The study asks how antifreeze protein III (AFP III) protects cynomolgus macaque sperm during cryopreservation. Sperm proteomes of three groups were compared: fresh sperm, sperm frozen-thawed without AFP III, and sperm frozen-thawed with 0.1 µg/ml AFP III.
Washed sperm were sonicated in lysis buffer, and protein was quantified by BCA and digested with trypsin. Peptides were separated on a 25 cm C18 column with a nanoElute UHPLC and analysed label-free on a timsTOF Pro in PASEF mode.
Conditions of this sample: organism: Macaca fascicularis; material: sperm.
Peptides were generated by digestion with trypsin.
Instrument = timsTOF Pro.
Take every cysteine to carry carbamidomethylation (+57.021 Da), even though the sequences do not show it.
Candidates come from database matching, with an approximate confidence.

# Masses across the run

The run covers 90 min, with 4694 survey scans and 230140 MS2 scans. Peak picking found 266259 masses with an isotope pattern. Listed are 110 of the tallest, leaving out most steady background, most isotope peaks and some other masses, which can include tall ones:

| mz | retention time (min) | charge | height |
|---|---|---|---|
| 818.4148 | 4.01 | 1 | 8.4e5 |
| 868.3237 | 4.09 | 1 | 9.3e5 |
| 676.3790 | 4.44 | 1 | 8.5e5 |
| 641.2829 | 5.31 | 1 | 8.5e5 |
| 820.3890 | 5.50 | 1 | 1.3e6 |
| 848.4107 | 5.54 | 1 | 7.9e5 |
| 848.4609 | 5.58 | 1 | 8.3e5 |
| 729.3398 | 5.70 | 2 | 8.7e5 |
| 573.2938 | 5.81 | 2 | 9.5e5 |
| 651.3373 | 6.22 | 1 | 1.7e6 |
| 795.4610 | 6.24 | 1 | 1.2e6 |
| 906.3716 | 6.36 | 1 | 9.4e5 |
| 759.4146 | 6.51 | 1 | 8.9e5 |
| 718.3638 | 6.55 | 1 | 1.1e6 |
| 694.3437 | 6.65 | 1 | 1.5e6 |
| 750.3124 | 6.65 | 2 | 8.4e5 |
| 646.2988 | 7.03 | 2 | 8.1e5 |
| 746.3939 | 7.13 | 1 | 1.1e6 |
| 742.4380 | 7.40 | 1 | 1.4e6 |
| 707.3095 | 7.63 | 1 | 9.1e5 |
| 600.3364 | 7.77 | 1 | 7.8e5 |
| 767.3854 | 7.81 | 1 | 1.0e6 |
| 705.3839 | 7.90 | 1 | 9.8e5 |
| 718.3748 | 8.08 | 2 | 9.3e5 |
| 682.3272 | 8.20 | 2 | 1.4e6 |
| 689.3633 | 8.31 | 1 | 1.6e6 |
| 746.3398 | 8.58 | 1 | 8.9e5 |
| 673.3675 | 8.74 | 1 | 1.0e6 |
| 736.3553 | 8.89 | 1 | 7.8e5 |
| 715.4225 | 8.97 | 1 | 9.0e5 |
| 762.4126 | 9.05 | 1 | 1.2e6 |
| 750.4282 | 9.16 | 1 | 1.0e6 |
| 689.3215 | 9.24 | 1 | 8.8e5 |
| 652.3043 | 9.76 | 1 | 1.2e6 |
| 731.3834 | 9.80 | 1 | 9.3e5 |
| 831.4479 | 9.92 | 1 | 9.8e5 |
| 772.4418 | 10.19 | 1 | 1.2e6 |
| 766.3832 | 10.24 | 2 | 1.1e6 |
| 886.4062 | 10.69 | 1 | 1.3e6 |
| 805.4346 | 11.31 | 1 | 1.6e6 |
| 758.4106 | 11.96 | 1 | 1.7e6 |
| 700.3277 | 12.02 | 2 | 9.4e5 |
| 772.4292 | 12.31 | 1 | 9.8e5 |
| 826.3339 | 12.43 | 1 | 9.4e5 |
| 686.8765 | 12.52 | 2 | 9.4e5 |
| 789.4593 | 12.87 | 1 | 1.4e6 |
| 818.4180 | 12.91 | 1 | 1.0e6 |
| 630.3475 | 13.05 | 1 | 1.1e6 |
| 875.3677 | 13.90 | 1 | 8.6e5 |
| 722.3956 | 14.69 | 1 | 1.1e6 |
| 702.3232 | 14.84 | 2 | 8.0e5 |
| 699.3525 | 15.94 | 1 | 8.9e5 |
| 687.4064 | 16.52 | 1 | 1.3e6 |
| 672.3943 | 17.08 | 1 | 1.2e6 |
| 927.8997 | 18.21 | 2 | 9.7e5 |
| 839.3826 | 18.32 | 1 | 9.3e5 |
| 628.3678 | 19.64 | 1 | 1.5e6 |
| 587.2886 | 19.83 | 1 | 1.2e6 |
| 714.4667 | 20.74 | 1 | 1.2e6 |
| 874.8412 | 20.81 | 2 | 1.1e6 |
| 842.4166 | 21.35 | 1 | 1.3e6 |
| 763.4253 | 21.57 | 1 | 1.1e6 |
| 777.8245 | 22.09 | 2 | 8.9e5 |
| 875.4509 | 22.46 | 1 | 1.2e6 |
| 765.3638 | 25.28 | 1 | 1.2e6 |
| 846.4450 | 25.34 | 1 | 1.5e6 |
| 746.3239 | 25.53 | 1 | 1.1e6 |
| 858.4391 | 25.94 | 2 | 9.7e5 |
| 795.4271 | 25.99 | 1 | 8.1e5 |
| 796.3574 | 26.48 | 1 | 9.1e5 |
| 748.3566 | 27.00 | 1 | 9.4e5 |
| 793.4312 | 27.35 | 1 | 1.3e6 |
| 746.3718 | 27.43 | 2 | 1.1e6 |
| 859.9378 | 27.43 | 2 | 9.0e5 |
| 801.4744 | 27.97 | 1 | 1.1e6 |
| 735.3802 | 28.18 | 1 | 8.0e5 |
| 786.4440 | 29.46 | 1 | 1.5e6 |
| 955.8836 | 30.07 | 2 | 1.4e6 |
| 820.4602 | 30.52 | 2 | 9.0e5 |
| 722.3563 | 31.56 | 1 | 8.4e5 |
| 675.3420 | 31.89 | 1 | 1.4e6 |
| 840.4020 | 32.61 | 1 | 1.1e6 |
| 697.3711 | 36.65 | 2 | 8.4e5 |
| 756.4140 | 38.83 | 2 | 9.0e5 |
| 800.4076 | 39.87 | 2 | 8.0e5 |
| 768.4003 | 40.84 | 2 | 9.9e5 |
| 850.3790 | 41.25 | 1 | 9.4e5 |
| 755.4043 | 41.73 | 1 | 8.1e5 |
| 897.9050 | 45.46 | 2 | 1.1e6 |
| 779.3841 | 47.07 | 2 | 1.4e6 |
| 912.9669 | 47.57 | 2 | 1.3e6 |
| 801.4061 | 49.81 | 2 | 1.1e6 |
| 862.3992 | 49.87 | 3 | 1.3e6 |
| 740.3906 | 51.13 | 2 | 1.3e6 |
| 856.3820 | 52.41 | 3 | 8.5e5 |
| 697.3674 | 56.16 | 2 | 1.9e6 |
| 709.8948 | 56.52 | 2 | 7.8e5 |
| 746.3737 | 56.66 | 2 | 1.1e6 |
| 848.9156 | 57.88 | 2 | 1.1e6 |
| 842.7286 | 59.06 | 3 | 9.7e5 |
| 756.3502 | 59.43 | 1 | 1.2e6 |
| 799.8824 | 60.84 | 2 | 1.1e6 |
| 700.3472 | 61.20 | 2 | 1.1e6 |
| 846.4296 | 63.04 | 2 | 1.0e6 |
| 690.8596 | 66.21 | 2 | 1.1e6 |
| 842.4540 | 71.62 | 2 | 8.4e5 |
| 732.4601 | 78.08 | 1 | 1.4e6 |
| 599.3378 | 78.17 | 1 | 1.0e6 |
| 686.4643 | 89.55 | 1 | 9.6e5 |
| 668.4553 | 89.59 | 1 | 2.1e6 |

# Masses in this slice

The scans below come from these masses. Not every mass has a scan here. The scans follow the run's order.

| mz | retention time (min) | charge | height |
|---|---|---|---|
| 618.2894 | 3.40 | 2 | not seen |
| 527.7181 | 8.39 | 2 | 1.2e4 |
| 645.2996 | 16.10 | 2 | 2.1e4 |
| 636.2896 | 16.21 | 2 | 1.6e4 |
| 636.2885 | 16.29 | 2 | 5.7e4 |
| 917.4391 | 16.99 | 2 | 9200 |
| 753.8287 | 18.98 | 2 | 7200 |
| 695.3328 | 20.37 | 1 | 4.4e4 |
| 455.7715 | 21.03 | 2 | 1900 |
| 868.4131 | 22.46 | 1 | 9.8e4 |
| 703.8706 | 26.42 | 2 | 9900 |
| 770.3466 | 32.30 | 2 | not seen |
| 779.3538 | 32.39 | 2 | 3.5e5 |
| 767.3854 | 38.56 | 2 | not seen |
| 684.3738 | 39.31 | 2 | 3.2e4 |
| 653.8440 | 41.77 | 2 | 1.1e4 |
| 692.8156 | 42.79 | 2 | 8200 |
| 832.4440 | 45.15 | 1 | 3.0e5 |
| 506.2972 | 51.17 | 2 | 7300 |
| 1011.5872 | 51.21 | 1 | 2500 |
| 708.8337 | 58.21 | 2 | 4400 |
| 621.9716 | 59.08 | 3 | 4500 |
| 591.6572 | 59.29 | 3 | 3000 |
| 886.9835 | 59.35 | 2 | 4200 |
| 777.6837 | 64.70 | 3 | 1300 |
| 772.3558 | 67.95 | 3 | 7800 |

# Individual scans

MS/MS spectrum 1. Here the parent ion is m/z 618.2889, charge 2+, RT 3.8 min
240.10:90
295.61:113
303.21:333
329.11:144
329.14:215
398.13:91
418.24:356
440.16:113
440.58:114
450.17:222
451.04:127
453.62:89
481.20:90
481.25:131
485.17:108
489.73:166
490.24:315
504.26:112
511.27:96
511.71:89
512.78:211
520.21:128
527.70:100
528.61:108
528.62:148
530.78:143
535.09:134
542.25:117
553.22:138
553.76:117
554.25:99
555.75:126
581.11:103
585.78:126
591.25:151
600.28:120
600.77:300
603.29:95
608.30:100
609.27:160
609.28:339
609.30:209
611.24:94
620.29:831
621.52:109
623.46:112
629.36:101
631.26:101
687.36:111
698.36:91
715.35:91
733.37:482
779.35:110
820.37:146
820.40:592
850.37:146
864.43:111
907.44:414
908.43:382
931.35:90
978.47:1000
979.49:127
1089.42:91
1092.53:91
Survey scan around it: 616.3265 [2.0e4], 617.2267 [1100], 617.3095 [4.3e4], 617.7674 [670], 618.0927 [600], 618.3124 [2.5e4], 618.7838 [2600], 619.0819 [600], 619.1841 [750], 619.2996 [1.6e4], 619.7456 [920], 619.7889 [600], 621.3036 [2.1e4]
Best match: EQASSLSDDRK (confidence 99%)
Peak identities: y2 303.21 | y3 418.24 | y5 620.29 | y6 733.37 | y7 820.40 | y8 907.44 | y9 978.47 | y9^2+ 489.73 | y10^2+ 553.76 | b3 329.14 | y6-H2O 715.35 | b2-H2O 240.10 | precursor-H2O^2+ 609.30

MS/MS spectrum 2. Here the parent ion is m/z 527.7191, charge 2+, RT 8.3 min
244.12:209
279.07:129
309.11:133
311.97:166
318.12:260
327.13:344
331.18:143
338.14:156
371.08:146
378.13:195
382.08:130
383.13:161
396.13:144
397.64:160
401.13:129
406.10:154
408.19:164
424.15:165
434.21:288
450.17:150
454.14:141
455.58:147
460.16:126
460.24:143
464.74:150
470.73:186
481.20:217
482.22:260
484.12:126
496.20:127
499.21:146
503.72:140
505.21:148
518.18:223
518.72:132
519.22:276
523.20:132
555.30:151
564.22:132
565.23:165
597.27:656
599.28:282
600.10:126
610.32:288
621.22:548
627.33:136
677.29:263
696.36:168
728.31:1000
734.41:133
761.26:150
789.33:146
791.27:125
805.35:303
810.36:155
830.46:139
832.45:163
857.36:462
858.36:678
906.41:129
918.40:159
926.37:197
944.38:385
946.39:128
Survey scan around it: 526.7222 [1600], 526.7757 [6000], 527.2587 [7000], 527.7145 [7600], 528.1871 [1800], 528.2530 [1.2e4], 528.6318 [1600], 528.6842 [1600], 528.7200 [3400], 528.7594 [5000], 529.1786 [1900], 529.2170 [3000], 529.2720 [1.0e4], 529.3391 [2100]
Best match: QS[Dehydrated]EMYVCR (confidence 85%)
Peak identities: y3 434.21 | y4 597.27 | y5 728.31 | y6 857.36 | y7 926.37 | b3 327.13 | b5 621.22 | y2-NH3 318.12 | b3-H2O 309.11 | precursor-H2O^2+ 518.72

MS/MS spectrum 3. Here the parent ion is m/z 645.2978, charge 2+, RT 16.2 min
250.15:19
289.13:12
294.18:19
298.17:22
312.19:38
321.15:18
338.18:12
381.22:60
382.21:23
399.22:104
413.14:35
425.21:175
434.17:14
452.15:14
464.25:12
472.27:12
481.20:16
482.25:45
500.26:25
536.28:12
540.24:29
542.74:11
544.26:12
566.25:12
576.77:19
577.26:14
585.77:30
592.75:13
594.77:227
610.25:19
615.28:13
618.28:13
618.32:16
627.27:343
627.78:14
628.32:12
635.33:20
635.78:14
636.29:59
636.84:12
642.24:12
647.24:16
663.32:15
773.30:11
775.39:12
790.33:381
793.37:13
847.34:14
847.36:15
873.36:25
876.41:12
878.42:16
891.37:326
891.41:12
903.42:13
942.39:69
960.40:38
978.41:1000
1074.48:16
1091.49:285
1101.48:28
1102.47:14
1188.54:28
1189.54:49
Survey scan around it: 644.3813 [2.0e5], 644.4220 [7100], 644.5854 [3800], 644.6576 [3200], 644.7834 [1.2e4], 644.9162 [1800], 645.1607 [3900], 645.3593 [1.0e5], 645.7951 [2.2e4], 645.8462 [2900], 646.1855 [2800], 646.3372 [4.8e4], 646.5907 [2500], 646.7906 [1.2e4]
Best match: TPISTYSDSYR (confidence 99%)
Peak identities: y2 338.18 | y3 425.21 | y4 540.24 | y5 627.27 | y6 790.33 | y7 891.37 | y8 978.41 | y9 1091.49 | y10 1188.54 | y10^2+ 594.77 | b3 312.19 | b4 399.22 | b5 500.26 | b6 663.32 | y2-NH3 321.15 | y6-NH3 773.30 | y7-H2O 873.36 | y8-H2O 960.40 | y8-NH3^2+ 481.20 | y10-H2O^2+ 585.77 | b3-H2O 294.18 | b5-H2O 482.25 | a5 472.27 | a6 635.33 | precursor-H2O^2+ 636.29 | int PIS 298.17

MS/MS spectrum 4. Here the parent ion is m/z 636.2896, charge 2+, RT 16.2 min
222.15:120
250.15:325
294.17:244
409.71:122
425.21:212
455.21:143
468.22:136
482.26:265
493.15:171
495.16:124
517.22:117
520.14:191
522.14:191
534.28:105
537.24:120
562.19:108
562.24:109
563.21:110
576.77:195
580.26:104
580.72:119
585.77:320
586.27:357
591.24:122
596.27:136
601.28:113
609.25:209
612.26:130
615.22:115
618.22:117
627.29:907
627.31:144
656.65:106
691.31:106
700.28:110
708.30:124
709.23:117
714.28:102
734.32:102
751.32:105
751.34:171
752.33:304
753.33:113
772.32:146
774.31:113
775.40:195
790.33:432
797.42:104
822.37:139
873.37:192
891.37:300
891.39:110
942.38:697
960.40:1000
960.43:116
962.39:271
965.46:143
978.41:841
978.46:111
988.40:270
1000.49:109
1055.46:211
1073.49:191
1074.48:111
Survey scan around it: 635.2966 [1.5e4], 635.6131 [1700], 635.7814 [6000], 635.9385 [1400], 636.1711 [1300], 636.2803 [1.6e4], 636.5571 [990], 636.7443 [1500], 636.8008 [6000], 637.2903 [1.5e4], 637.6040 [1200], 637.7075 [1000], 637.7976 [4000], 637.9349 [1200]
Best match: TPISTYS[Dehydrated]DSYR (confidence 30%); else TPISTYSD[Dehydrated]SYR (confidence 30%); else TPIST[Dehydrated]YSDSYR (confidence 20%); else TPIS[Dehydrated]TYSDSYR (confidence 5%)
The peaks do not settle the modification site.
Peak identities, assuming the first: y3 425.21 | y6 772.32 | y7 873.37 | y8 960.40 | y9 1073.49 | y10^2+ 585.77 | y8-H2O 942.38 | y9-H2O 1055.46 | y10-H2O^2+ 576.77 | b5-H2O 482.26 | precursor-H2O^2+ 627.29 | y10^2+ M+1 586.27

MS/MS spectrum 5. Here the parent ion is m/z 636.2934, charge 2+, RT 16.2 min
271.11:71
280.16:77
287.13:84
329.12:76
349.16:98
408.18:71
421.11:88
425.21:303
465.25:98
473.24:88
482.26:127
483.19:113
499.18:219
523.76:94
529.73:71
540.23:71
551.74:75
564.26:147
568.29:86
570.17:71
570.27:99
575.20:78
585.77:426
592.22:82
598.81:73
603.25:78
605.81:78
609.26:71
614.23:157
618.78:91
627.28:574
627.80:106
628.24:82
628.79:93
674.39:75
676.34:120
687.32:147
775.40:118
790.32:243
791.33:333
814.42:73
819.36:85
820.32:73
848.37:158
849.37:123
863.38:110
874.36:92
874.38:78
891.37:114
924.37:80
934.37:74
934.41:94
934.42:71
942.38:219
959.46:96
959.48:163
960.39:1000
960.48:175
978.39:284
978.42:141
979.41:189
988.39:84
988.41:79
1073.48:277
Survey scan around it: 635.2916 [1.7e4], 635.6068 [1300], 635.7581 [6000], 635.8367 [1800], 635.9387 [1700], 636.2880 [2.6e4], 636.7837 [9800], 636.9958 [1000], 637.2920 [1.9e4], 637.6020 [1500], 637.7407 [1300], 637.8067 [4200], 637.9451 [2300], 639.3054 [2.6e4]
Relative to scan 3, this peptide measures about 18.01 Da lighter. Shared peaks include scan 3's y3, y4, y5, y6 and y7. Shifted by that mass, divided by the ion's charge: scan 3's b5 to 482.26, y8 to 960.39, y9 to 1073.48, y10^2+ to 585.77.
Best match: TPIS[Dehydrated]TYSDSYR (confidence 85%)
Peak identities: y3 425.21 | y4 540.23 | y5 627.28 | y6 790.32 | y7 891.37 | y8 960.39 | y9 1073.48 | y10^2+ 585.77 | b5 482.26 | b9 934.42 | y3-NH3 408.18 | y5-H2O 609.26 | y7-NH3 874.36 | y8-H2O 942.38 | int PIS[Dehydrated] 280.16

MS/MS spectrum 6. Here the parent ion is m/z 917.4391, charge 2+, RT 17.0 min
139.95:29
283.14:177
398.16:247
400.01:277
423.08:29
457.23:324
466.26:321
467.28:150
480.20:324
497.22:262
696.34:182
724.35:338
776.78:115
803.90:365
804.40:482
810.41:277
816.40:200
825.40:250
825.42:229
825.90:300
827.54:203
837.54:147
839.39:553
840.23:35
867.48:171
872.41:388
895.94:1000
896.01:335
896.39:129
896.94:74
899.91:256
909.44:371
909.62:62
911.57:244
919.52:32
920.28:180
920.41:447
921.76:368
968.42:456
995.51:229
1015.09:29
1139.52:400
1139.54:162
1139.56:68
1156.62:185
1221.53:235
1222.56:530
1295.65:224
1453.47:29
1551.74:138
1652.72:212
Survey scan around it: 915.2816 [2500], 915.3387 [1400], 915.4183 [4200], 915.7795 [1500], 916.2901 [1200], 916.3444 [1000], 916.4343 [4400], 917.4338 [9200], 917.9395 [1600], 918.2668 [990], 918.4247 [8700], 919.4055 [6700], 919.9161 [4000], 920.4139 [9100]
Best match: GQPDVVVK[Carbamyl]EDEEYKR (confidence 40%)
Peak identities: y5 724.35 | y6 839.39 | y7 968.42 | y8 1139.54 | y12 1551.74 | b3 283.14 | b4 398.16 | b5 497.22 | b9 995.51 | y13-NH3^2+ 816.40 | b5-NH3 480.20 | b11-NH3 1222.56

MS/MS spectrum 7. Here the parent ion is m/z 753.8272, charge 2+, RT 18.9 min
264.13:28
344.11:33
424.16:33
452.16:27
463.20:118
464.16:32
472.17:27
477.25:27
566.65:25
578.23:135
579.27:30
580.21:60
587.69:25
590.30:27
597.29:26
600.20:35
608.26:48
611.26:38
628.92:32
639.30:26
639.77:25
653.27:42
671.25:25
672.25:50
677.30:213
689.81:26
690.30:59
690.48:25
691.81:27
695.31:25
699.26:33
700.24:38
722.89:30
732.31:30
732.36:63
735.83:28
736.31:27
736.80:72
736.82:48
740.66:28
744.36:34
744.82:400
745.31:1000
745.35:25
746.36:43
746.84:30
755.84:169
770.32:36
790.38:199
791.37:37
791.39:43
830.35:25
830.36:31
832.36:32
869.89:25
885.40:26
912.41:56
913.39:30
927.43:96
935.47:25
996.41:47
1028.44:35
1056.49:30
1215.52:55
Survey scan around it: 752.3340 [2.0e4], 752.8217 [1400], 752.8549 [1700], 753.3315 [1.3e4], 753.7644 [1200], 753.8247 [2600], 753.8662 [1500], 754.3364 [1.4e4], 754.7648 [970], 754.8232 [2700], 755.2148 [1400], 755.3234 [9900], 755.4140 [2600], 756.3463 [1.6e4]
Best match: QYCQHLVDQCR (confidence 99%)
Peak identities: y3 463.20 | y4 578.23 | y5 677.30 | y6 790.38 | y7 927.43 | y9 1215.52 | y9^2+ 608.26 | y10^2+ 689.81 | b3 452.16 | b4 580.21 | b6 830.36 | b5-H2O 699.26 | b5-NH3 700.24 | b7-NH3 912.41 | a2 264.13 | a3 424.16 | precursor-H2O^2+ 744.82 | precursor-NH3^2+ 745.31

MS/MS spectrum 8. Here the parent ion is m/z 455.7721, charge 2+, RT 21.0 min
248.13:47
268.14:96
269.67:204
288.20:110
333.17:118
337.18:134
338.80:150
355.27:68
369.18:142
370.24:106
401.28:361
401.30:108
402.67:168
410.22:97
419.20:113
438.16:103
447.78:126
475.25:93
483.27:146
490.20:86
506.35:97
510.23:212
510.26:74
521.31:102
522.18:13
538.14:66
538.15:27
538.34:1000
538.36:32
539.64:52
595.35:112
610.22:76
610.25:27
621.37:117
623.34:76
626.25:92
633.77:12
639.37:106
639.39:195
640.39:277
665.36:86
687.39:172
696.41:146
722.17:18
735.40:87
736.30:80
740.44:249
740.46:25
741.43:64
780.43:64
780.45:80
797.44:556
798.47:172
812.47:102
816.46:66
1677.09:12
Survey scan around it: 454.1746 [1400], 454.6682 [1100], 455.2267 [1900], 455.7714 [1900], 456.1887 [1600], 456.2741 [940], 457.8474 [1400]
Best match: LGTTHLLR (confidence 99%)
Peak identities: y2 288.20 | y3 401.28 | y4 538.34 | y4^2+ 269.67 | y5 639.39 | y6 740.44 | y7 797.44 | b5 510.26 | b6 623.34 | y4-NH3 521.31 | y5-H2O 621.37 | y7-NH3 780.43 | a6 595.35

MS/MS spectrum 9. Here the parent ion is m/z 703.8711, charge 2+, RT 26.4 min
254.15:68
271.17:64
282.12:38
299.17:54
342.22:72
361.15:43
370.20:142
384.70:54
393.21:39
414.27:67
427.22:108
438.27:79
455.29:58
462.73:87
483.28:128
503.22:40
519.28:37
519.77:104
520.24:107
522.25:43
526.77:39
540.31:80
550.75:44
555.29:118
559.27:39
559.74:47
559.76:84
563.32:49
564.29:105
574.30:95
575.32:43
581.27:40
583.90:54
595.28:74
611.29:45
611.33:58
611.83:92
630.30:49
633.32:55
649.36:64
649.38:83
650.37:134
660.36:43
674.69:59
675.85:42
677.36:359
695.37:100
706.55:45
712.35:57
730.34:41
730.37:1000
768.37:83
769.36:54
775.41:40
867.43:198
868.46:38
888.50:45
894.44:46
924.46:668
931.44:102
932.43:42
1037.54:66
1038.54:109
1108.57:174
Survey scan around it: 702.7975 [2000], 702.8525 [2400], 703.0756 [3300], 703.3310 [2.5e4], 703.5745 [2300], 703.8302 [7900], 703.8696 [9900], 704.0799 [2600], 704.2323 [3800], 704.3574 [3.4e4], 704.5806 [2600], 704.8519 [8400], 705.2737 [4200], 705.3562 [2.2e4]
Best match: GGAIALGHPLGGSGSR (confidence 99%)
Peak identities: y6 520.24 | y7 633.32 | y8 730.37 | y9 867.43 | y10 924.46 | y10^2+ 462.73 | y11 1037.54 | y12 1108.57 | y13^2+ 611.33 | b4 299.17 | b5 370.20 | b6 483.28 | b7 540.31 | b8 677.36 | y6-NH3 503.22 | a4 271.17 | a6 455.29

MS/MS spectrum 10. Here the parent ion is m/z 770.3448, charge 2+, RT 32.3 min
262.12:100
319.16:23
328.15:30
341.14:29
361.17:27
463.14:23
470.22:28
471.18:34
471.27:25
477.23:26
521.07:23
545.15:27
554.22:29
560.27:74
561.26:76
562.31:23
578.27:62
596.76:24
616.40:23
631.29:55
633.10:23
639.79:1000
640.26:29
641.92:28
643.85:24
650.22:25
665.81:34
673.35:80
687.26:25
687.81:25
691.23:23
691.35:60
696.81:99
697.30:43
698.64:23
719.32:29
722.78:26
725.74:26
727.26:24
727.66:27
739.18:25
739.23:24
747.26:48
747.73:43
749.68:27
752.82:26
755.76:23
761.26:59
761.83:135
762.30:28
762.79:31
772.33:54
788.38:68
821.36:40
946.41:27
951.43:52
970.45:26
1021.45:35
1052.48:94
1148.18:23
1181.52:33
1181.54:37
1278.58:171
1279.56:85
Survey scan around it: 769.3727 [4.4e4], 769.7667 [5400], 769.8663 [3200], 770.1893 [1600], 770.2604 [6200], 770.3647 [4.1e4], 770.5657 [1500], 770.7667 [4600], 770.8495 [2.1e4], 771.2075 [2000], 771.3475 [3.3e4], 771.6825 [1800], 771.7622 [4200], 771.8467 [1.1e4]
Best match: no peptide assigned

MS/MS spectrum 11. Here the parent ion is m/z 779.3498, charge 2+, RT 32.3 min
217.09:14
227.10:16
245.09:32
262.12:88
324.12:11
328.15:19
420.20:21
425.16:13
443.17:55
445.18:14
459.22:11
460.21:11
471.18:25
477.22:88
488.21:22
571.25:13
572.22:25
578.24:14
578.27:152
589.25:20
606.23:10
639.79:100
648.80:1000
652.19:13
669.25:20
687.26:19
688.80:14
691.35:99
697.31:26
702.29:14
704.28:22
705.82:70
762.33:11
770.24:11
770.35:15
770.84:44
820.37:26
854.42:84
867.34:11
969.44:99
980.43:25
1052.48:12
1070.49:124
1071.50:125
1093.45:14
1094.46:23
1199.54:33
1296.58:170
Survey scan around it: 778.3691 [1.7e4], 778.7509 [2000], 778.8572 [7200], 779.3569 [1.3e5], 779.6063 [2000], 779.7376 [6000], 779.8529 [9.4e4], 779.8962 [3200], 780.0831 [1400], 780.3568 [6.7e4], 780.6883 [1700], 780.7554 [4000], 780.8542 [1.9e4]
Best match: FNPETDYLTGTDGK (confidence 99%)
Peak identities: y4 420.20 | y5 477.22 | y6 578.27 | y7 691.35 | y8 854.42 | y9 969.44 | y10 1070.49 | y11 1199.54 | y12 1296.58 | y12^2+ 648.80 | y13^2+ 705.82 | b2 262.12 | b4 488.21 | b5 589.25 | b6 704.28 | b7 867.34 | b8 980.43 | y5-H2O 459.22 | y10-H2O 1052.48 | y12-H2O^2+ 639.79 | y13-NH3^2+ 697.31 | b2-NH3 245.09 | b4-NH3 471.18 | b5-H2O 571.25 | b5-NH3 572.22 | b6-NH3 687.26 | a4 460.21 | precursor-H2O^2+ 770.35 | precursor-NH3^2+ 770.84 | int PE 227.10 | int PET 328.15 | int PETD 443.17 | int PETDY 606.23 | y10 M+1 1071.50

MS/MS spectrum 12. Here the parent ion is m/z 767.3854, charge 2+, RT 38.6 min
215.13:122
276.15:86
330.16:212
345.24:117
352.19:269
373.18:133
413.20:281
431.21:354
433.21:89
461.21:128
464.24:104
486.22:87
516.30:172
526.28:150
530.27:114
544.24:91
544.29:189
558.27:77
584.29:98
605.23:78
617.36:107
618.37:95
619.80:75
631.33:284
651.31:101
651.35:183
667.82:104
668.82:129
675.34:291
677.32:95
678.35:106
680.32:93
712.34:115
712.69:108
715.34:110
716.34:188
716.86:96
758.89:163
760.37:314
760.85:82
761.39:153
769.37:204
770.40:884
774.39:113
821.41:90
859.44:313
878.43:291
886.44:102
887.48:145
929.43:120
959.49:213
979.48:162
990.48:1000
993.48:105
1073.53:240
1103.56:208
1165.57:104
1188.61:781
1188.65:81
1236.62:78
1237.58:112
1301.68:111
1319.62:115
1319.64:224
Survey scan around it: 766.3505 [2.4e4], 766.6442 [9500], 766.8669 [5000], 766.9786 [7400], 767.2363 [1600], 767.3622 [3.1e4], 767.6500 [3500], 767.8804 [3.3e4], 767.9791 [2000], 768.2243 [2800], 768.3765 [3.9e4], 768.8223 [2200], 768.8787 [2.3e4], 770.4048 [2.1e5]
Best match: TLSEIMVENQIEK (confidence 99%)
Peak identities: y2 276.15 | y5 631.33 | y6 760.37 | y7 859.44 | y8 990.48 | y9 1103.56 | y11 1319.64 | y12^2+ 716.86 | b2 215.13 | b4 431.21 | b5 544.29 | b6 675.34 | b7 774.39 | y11-H2O^2+ 651.31 | b4-H2O 413.20 | b5-H2O 526.28 | a5 516.30 | int LSE 330.16

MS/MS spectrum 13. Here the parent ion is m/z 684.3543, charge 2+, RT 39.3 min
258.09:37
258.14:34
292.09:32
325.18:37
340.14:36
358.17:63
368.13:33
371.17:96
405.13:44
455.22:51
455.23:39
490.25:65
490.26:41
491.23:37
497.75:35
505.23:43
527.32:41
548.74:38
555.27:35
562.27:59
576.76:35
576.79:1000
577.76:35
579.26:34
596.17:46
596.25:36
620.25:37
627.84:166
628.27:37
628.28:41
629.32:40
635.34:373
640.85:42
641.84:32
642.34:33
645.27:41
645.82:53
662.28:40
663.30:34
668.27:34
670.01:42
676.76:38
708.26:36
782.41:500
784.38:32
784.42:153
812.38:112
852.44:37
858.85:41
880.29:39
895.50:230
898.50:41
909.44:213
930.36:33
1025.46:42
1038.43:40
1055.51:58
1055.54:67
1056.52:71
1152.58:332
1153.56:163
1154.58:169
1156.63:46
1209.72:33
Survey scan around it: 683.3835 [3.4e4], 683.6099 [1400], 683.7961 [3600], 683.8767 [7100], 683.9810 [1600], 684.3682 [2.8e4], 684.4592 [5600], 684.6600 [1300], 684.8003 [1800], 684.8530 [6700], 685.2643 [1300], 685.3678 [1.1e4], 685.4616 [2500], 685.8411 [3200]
Best match: SKPCIFPSIYR (confidence 99%)
Peak identities: y5 635.34 | y6 782.41 | y7 895.50 | y9 1152.58 | y9^2+ 576.79 | int PCI 371.17

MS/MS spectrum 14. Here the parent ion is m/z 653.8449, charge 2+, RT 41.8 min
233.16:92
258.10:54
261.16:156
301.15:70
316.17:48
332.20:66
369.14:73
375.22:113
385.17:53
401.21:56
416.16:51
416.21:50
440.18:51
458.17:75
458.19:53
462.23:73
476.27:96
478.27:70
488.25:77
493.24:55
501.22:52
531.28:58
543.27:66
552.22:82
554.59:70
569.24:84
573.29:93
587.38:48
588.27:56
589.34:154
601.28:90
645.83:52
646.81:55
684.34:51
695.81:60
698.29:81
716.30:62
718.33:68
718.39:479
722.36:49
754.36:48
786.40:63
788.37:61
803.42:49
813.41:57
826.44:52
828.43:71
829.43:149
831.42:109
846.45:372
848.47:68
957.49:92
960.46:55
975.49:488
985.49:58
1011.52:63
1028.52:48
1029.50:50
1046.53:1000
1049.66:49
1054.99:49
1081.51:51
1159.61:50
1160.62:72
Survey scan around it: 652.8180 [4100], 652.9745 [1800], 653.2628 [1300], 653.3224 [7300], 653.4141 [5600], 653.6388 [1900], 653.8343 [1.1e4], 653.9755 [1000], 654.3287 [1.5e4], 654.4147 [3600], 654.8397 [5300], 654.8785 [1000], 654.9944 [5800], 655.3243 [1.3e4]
Best match: FLAEQEITDLK (confidence 99%)
Peak identities: y3 375.22 | y4 476.27 | y5 589.34 | y6 718.39 | y7 846.45 | y8 975.49 | y8^2+ 488.25 | y9 1046.53 | y10 1159.61 | b2 261.16 | b3 332.20 | b6 718.33 | b7 831.42 | y7-H2O 828.43 | y7-NH3 829.43 | y8-H2O 957.49 | y9-H2O 1028.52 | b7-H2O 813.41 | b9-H2O 1029.50 | a2 233.16 | a7 803.42 | int EQ 258.10 | int AEQE 458.19

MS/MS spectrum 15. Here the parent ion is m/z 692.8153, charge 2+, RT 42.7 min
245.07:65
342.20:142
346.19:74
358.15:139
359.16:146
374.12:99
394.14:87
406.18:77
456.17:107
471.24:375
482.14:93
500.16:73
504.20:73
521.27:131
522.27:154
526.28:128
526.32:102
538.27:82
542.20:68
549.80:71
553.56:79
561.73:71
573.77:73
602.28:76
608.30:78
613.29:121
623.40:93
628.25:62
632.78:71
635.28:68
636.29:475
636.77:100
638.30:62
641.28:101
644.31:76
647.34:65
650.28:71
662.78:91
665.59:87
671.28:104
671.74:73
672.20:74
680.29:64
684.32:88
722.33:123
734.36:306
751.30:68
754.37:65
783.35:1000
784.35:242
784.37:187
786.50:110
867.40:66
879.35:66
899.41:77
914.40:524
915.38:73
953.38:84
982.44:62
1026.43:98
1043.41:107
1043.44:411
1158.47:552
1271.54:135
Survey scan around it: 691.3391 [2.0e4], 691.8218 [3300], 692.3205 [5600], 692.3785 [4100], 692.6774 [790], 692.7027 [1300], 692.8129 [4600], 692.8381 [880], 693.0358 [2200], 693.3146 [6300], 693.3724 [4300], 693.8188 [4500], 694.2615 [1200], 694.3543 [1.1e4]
Best match: LLDEMFDSTASR (confidence 99%)
Peak identities: y5 521.27 | y6 636.29 | y7 783.35 | y8 914.40 | y9 1043.44 | y10 1158.47 | y11 1271.54 | b3 342.20 | b4 471.24 | b5 602.28 | precursor-NH3^2+ 684.32 | int DE 245.07 | int MFD 394.14

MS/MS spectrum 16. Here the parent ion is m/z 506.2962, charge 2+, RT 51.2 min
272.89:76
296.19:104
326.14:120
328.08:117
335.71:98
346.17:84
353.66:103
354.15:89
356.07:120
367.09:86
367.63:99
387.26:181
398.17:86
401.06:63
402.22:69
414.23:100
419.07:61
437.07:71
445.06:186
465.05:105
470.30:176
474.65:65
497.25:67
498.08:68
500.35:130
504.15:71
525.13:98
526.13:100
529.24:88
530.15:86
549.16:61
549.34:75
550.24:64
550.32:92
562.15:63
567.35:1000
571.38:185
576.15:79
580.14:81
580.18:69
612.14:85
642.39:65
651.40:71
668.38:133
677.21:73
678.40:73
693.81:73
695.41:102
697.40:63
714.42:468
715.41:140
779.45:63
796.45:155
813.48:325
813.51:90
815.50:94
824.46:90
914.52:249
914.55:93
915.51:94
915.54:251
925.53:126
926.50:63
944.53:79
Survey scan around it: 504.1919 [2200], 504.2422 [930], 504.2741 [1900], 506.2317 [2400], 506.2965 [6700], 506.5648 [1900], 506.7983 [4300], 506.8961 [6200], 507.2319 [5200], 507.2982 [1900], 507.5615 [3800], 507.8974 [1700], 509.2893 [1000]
Best match: PTVFPVVPR (confidence 99%)
Peak identities: y4 470.30 | y5 567.35 | y6 714.42 | y7 813.51 | y8 914.55 | y5-NH3 550.32 | y6-NH3 697.40 | y7-NH3 796.45 | int PVV 296.19

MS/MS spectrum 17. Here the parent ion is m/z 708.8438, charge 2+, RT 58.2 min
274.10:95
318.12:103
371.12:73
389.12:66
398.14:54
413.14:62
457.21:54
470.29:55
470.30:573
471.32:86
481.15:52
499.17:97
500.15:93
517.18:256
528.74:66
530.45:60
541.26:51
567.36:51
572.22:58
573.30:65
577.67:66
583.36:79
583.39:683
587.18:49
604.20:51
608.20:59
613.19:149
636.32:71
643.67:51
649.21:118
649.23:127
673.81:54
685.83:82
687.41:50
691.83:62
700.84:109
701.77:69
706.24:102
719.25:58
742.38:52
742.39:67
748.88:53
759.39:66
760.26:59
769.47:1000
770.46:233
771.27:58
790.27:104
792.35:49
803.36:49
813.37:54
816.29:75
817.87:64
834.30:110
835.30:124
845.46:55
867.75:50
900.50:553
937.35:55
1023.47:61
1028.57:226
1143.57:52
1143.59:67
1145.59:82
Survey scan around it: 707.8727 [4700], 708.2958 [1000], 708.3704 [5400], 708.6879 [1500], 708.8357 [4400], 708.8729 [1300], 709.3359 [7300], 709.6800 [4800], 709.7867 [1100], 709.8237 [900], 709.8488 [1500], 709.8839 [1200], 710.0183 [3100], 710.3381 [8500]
Best match: DGTDQMWLPVVR (confidence 99%)
Peak identities: y4 470.30 | y5 583.39 | y6 769.47 | y7 900.50 | y8 1028.57 | y9 1143.59 | b3 274.10 | b4 389.12 | b5 517.18 | b7 834.30 | b4-H2O 371.12 | b5-H2O 499.17 | b5-NH3 500.15 | b7-H2O 816.29 | int MW 318.12

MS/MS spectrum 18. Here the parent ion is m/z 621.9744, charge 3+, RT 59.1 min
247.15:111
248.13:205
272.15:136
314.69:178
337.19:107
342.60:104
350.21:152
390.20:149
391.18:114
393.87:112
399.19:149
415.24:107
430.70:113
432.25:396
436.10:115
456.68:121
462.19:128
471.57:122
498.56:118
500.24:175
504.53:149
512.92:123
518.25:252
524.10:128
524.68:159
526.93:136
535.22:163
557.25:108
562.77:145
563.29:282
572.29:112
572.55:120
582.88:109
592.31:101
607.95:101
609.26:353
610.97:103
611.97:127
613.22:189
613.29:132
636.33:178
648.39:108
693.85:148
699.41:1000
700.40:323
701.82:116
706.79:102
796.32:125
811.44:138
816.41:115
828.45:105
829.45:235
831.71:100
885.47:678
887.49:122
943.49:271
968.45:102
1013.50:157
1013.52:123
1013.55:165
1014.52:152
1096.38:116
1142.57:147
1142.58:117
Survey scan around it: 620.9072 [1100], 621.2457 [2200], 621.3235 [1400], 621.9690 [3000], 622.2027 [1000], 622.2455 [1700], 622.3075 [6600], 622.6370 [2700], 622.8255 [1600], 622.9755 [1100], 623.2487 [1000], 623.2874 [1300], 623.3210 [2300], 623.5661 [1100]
Best match: TMTQFLEQGEAT[Dehydrated]LSVAR (confidence 85%)
Peak identities: y4 432.25 | y6^2+ 314.69 | y7 699.41 | y7^2+ 350.21 | y8 828.45 | y9 885.47 | y10 1013.55 | y11 1142.58 | y15^2+ 816.41 | b4 462.19 | b5 609.26 | y8-NH3 811.44 | y11-NH3^2+ 563.29 | int FLE 390.20 | int QFLE 518.25

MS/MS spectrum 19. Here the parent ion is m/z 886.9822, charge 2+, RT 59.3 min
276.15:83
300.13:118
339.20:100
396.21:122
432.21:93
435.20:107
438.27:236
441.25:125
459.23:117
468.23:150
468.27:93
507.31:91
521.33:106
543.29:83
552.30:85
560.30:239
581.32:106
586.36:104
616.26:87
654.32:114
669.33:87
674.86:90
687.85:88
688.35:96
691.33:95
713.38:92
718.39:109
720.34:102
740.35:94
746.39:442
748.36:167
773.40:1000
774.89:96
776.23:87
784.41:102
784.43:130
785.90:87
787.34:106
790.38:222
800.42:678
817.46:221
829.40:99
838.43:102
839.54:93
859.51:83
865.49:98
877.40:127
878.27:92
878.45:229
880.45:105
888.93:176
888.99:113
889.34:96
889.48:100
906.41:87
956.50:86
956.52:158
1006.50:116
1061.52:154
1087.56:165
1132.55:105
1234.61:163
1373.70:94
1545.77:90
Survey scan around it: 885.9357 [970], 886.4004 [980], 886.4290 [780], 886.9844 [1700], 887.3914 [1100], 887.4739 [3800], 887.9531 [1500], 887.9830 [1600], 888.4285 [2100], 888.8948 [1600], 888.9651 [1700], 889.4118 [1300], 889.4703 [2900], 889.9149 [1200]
Best match: VKPTIFMGVPQIWEK (confidence 90%)
Peak identities: y2 276.15 | y6 800.42 | y8 956.52 | y9 1087.56 | y10 1234.61 | y13 1545.77 | y13^2+ 773.40 | b7 817.46 | y7-H2O^2+ 441.25 | b5-H2O 521.33 | int VPQI 438.27 | int PQIWE 654.32

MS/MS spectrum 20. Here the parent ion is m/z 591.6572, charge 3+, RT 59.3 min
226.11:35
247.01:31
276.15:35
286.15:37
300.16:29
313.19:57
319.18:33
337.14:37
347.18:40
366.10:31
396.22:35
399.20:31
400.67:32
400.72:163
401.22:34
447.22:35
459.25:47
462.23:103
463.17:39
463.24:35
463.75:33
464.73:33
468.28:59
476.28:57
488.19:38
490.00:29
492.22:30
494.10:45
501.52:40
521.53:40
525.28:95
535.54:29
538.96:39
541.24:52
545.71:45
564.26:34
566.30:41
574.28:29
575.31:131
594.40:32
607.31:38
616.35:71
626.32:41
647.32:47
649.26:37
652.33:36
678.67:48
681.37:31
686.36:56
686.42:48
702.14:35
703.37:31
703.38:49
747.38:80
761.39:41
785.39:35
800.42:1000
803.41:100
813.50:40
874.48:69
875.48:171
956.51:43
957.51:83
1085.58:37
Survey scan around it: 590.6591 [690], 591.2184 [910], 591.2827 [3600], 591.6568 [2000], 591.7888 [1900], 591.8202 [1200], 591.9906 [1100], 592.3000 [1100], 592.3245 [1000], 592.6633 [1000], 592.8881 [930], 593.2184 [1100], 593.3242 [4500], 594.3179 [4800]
Best match: VKPTIFMGVPQIWEK (confidence 99%)
Peak identities: y3 462.23 | y4 575.31 | y5 703.38 | y6 800.42 | y6^2+ 400.72 | y8 956.51 | b6 686.42 | b8 874.48 | int PTIF 459.25 | int PQIW 525.28 | int PTIFMG 647.32

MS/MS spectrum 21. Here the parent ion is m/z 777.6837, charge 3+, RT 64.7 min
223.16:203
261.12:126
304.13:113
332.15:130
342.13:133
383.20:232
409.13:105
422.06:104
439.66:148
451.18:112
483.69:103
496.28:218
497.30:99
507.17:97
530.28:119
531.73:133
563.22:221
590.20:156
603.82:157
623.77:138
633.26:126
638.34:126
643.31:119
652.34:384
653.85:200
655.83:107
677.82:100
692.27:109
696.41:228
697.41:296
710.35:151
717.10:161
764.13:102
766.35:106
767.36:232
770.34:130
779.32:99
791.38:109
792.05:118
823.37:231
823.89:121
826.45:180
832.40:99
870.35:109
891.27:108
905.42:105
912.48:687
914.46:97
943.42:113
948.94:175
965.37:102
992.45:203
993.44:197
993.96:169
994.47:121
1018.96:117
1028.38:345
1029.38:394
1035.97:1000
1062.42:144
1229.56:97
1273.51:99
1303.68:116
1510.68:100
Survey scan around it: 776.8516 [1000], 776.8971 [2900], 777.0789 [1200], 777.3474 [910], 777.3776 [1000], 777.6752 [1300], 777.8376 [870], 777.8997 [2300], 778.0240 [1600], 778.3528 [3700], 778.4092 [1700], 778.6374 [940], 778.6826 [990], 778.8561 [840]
Best match: M[Oxidation]LSSSFEDDPFFSESILAHR (confidence 99%)
Peak identities: y3 383.20 | y6 696.41 | y8 912.48 | y9^2+ 530.28 | y10^2+ 603.82 | y11 1303.68 | y11^2+ 652.34 | y13^2+ 767.36 | y15^2+ 905.42 | y16^2+ 948.94 | y17^2+ 992.45 | y18^2+ 1035.97 | b2 261.12 | b9 1028.38 | y14-NH3^2+ 823.37 | int SSFE 451.18 | int FEDD 507.17 | b9 M+1 1029.38

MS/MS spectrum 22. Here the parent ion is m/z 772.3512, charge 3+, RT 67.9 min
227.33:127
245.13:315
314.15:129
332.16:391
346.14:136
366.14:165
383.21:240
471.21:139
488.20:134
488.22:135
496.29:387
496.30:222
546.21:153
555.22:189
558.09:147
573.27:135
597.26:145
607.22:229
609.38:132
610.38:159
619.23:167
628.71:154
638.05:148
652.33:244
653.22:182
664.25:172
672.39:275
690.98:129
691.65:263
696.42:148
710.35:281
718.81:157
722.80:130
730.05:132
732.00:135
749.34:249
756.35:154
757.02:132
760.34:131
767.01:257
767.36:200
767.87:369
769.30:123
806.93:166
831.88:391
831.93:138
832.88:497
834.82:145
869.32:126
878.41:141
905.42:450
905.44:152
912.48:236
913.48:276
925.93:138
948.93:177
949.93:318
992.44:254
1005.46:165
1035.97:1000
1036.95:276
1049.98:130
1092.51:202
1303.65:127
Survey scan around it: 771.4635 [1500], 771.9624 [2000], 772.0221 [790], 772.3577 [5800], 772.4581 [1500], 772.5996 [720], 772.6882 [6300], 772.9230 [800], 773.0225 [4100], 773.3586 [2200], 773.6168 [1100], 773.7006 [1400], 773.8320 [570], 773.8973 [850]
Against scan 21, this peptide measures about 16.00 Da lighter. The peaks in common include scan 21's y8, y11, y11^2+, y13^2+, y15^2+, y16^2+, y17^2+ and y18^2+. Moved by the same mass: scan 21's b2 to 245.13.
Best match: MLSSSFEDDPFFSESILAHR (confidence 99%)
Peak identities: y3 383.21 | y4 496.30 | y5 609.38 | y6 696.42 | y8 912.48 | y11 1303.65 | y11^2+ 652.33 | y13^2+ 767.36 | y14^2+ 831.88 | y15^2+ 905.42 | y16^2+ 948.93 | y17^2+ 992.44 | y18^2+ 1035.97 | y18^3+ 690.98 | y19^2+ 1092.51 | b2 245.13 | b3 332.16 | b3-H2O 314.15 | b5-H2O 488.22 | y13^2+ M+1 767.87

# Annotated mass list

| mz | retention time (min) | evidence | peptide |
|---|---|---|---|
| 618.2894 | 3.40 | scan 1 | EQASSLSDDRK |
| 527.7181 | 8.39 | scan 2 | QS[Dehydrated]EMYVCR |
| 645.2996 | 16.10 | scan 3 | TPISTYSDSYR |
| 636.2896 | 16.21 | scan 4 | TPISTYS[Dehydrated]DSYR (site uncertain) |
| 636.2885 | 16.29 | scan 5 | TPIS[Dehydrated]TYSDSYR |
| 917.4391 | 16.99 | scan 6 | GQPDVVVK[Carbamyl]EDEEYKR (only a guess) |
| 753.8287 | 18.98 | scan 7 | QYCQHLVDQCR |
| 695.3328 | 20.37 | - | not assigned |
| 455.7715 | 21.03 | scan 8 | LGTTHLLR |
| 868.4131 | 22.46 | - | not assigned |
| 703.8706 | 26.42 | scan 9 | GGAIALGHPLGGSGSR |
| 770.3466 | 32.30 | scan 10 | not assigned |
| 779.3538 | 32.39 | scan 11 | FNPETDYLTGTDGK |
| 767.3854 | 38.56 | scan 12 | TLSEIMVENQIEK |
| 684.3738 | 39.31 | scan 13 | SKPCIFPSIYR |
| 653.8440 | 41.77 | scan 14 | FLAEQEITDLK |
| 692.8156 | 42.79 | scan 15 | LLDEMFDSTASR |
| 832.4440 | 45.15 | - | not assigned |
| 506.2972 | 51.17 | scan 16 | PTVFPVVPR |
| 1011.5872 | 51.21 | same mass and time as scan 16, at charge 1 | PTVFPVVPR |
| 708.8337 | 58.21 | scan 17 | DGTDQMWLPVVR |
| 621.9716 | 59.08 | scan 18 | TMTQFLEQGEAT[Dehydrated]LSVAR |
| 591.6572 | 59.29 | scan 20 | VKPTIFMGVPQIWEK |
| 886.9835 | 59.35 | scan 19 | VKPTIFMGVPQIWEK |
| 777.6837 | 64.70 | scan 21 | M[Oxidation]LSSSFEDDPFFSESILAHR |
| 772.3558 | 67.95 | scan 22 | MLSSSFEDDPFFSESILAHR |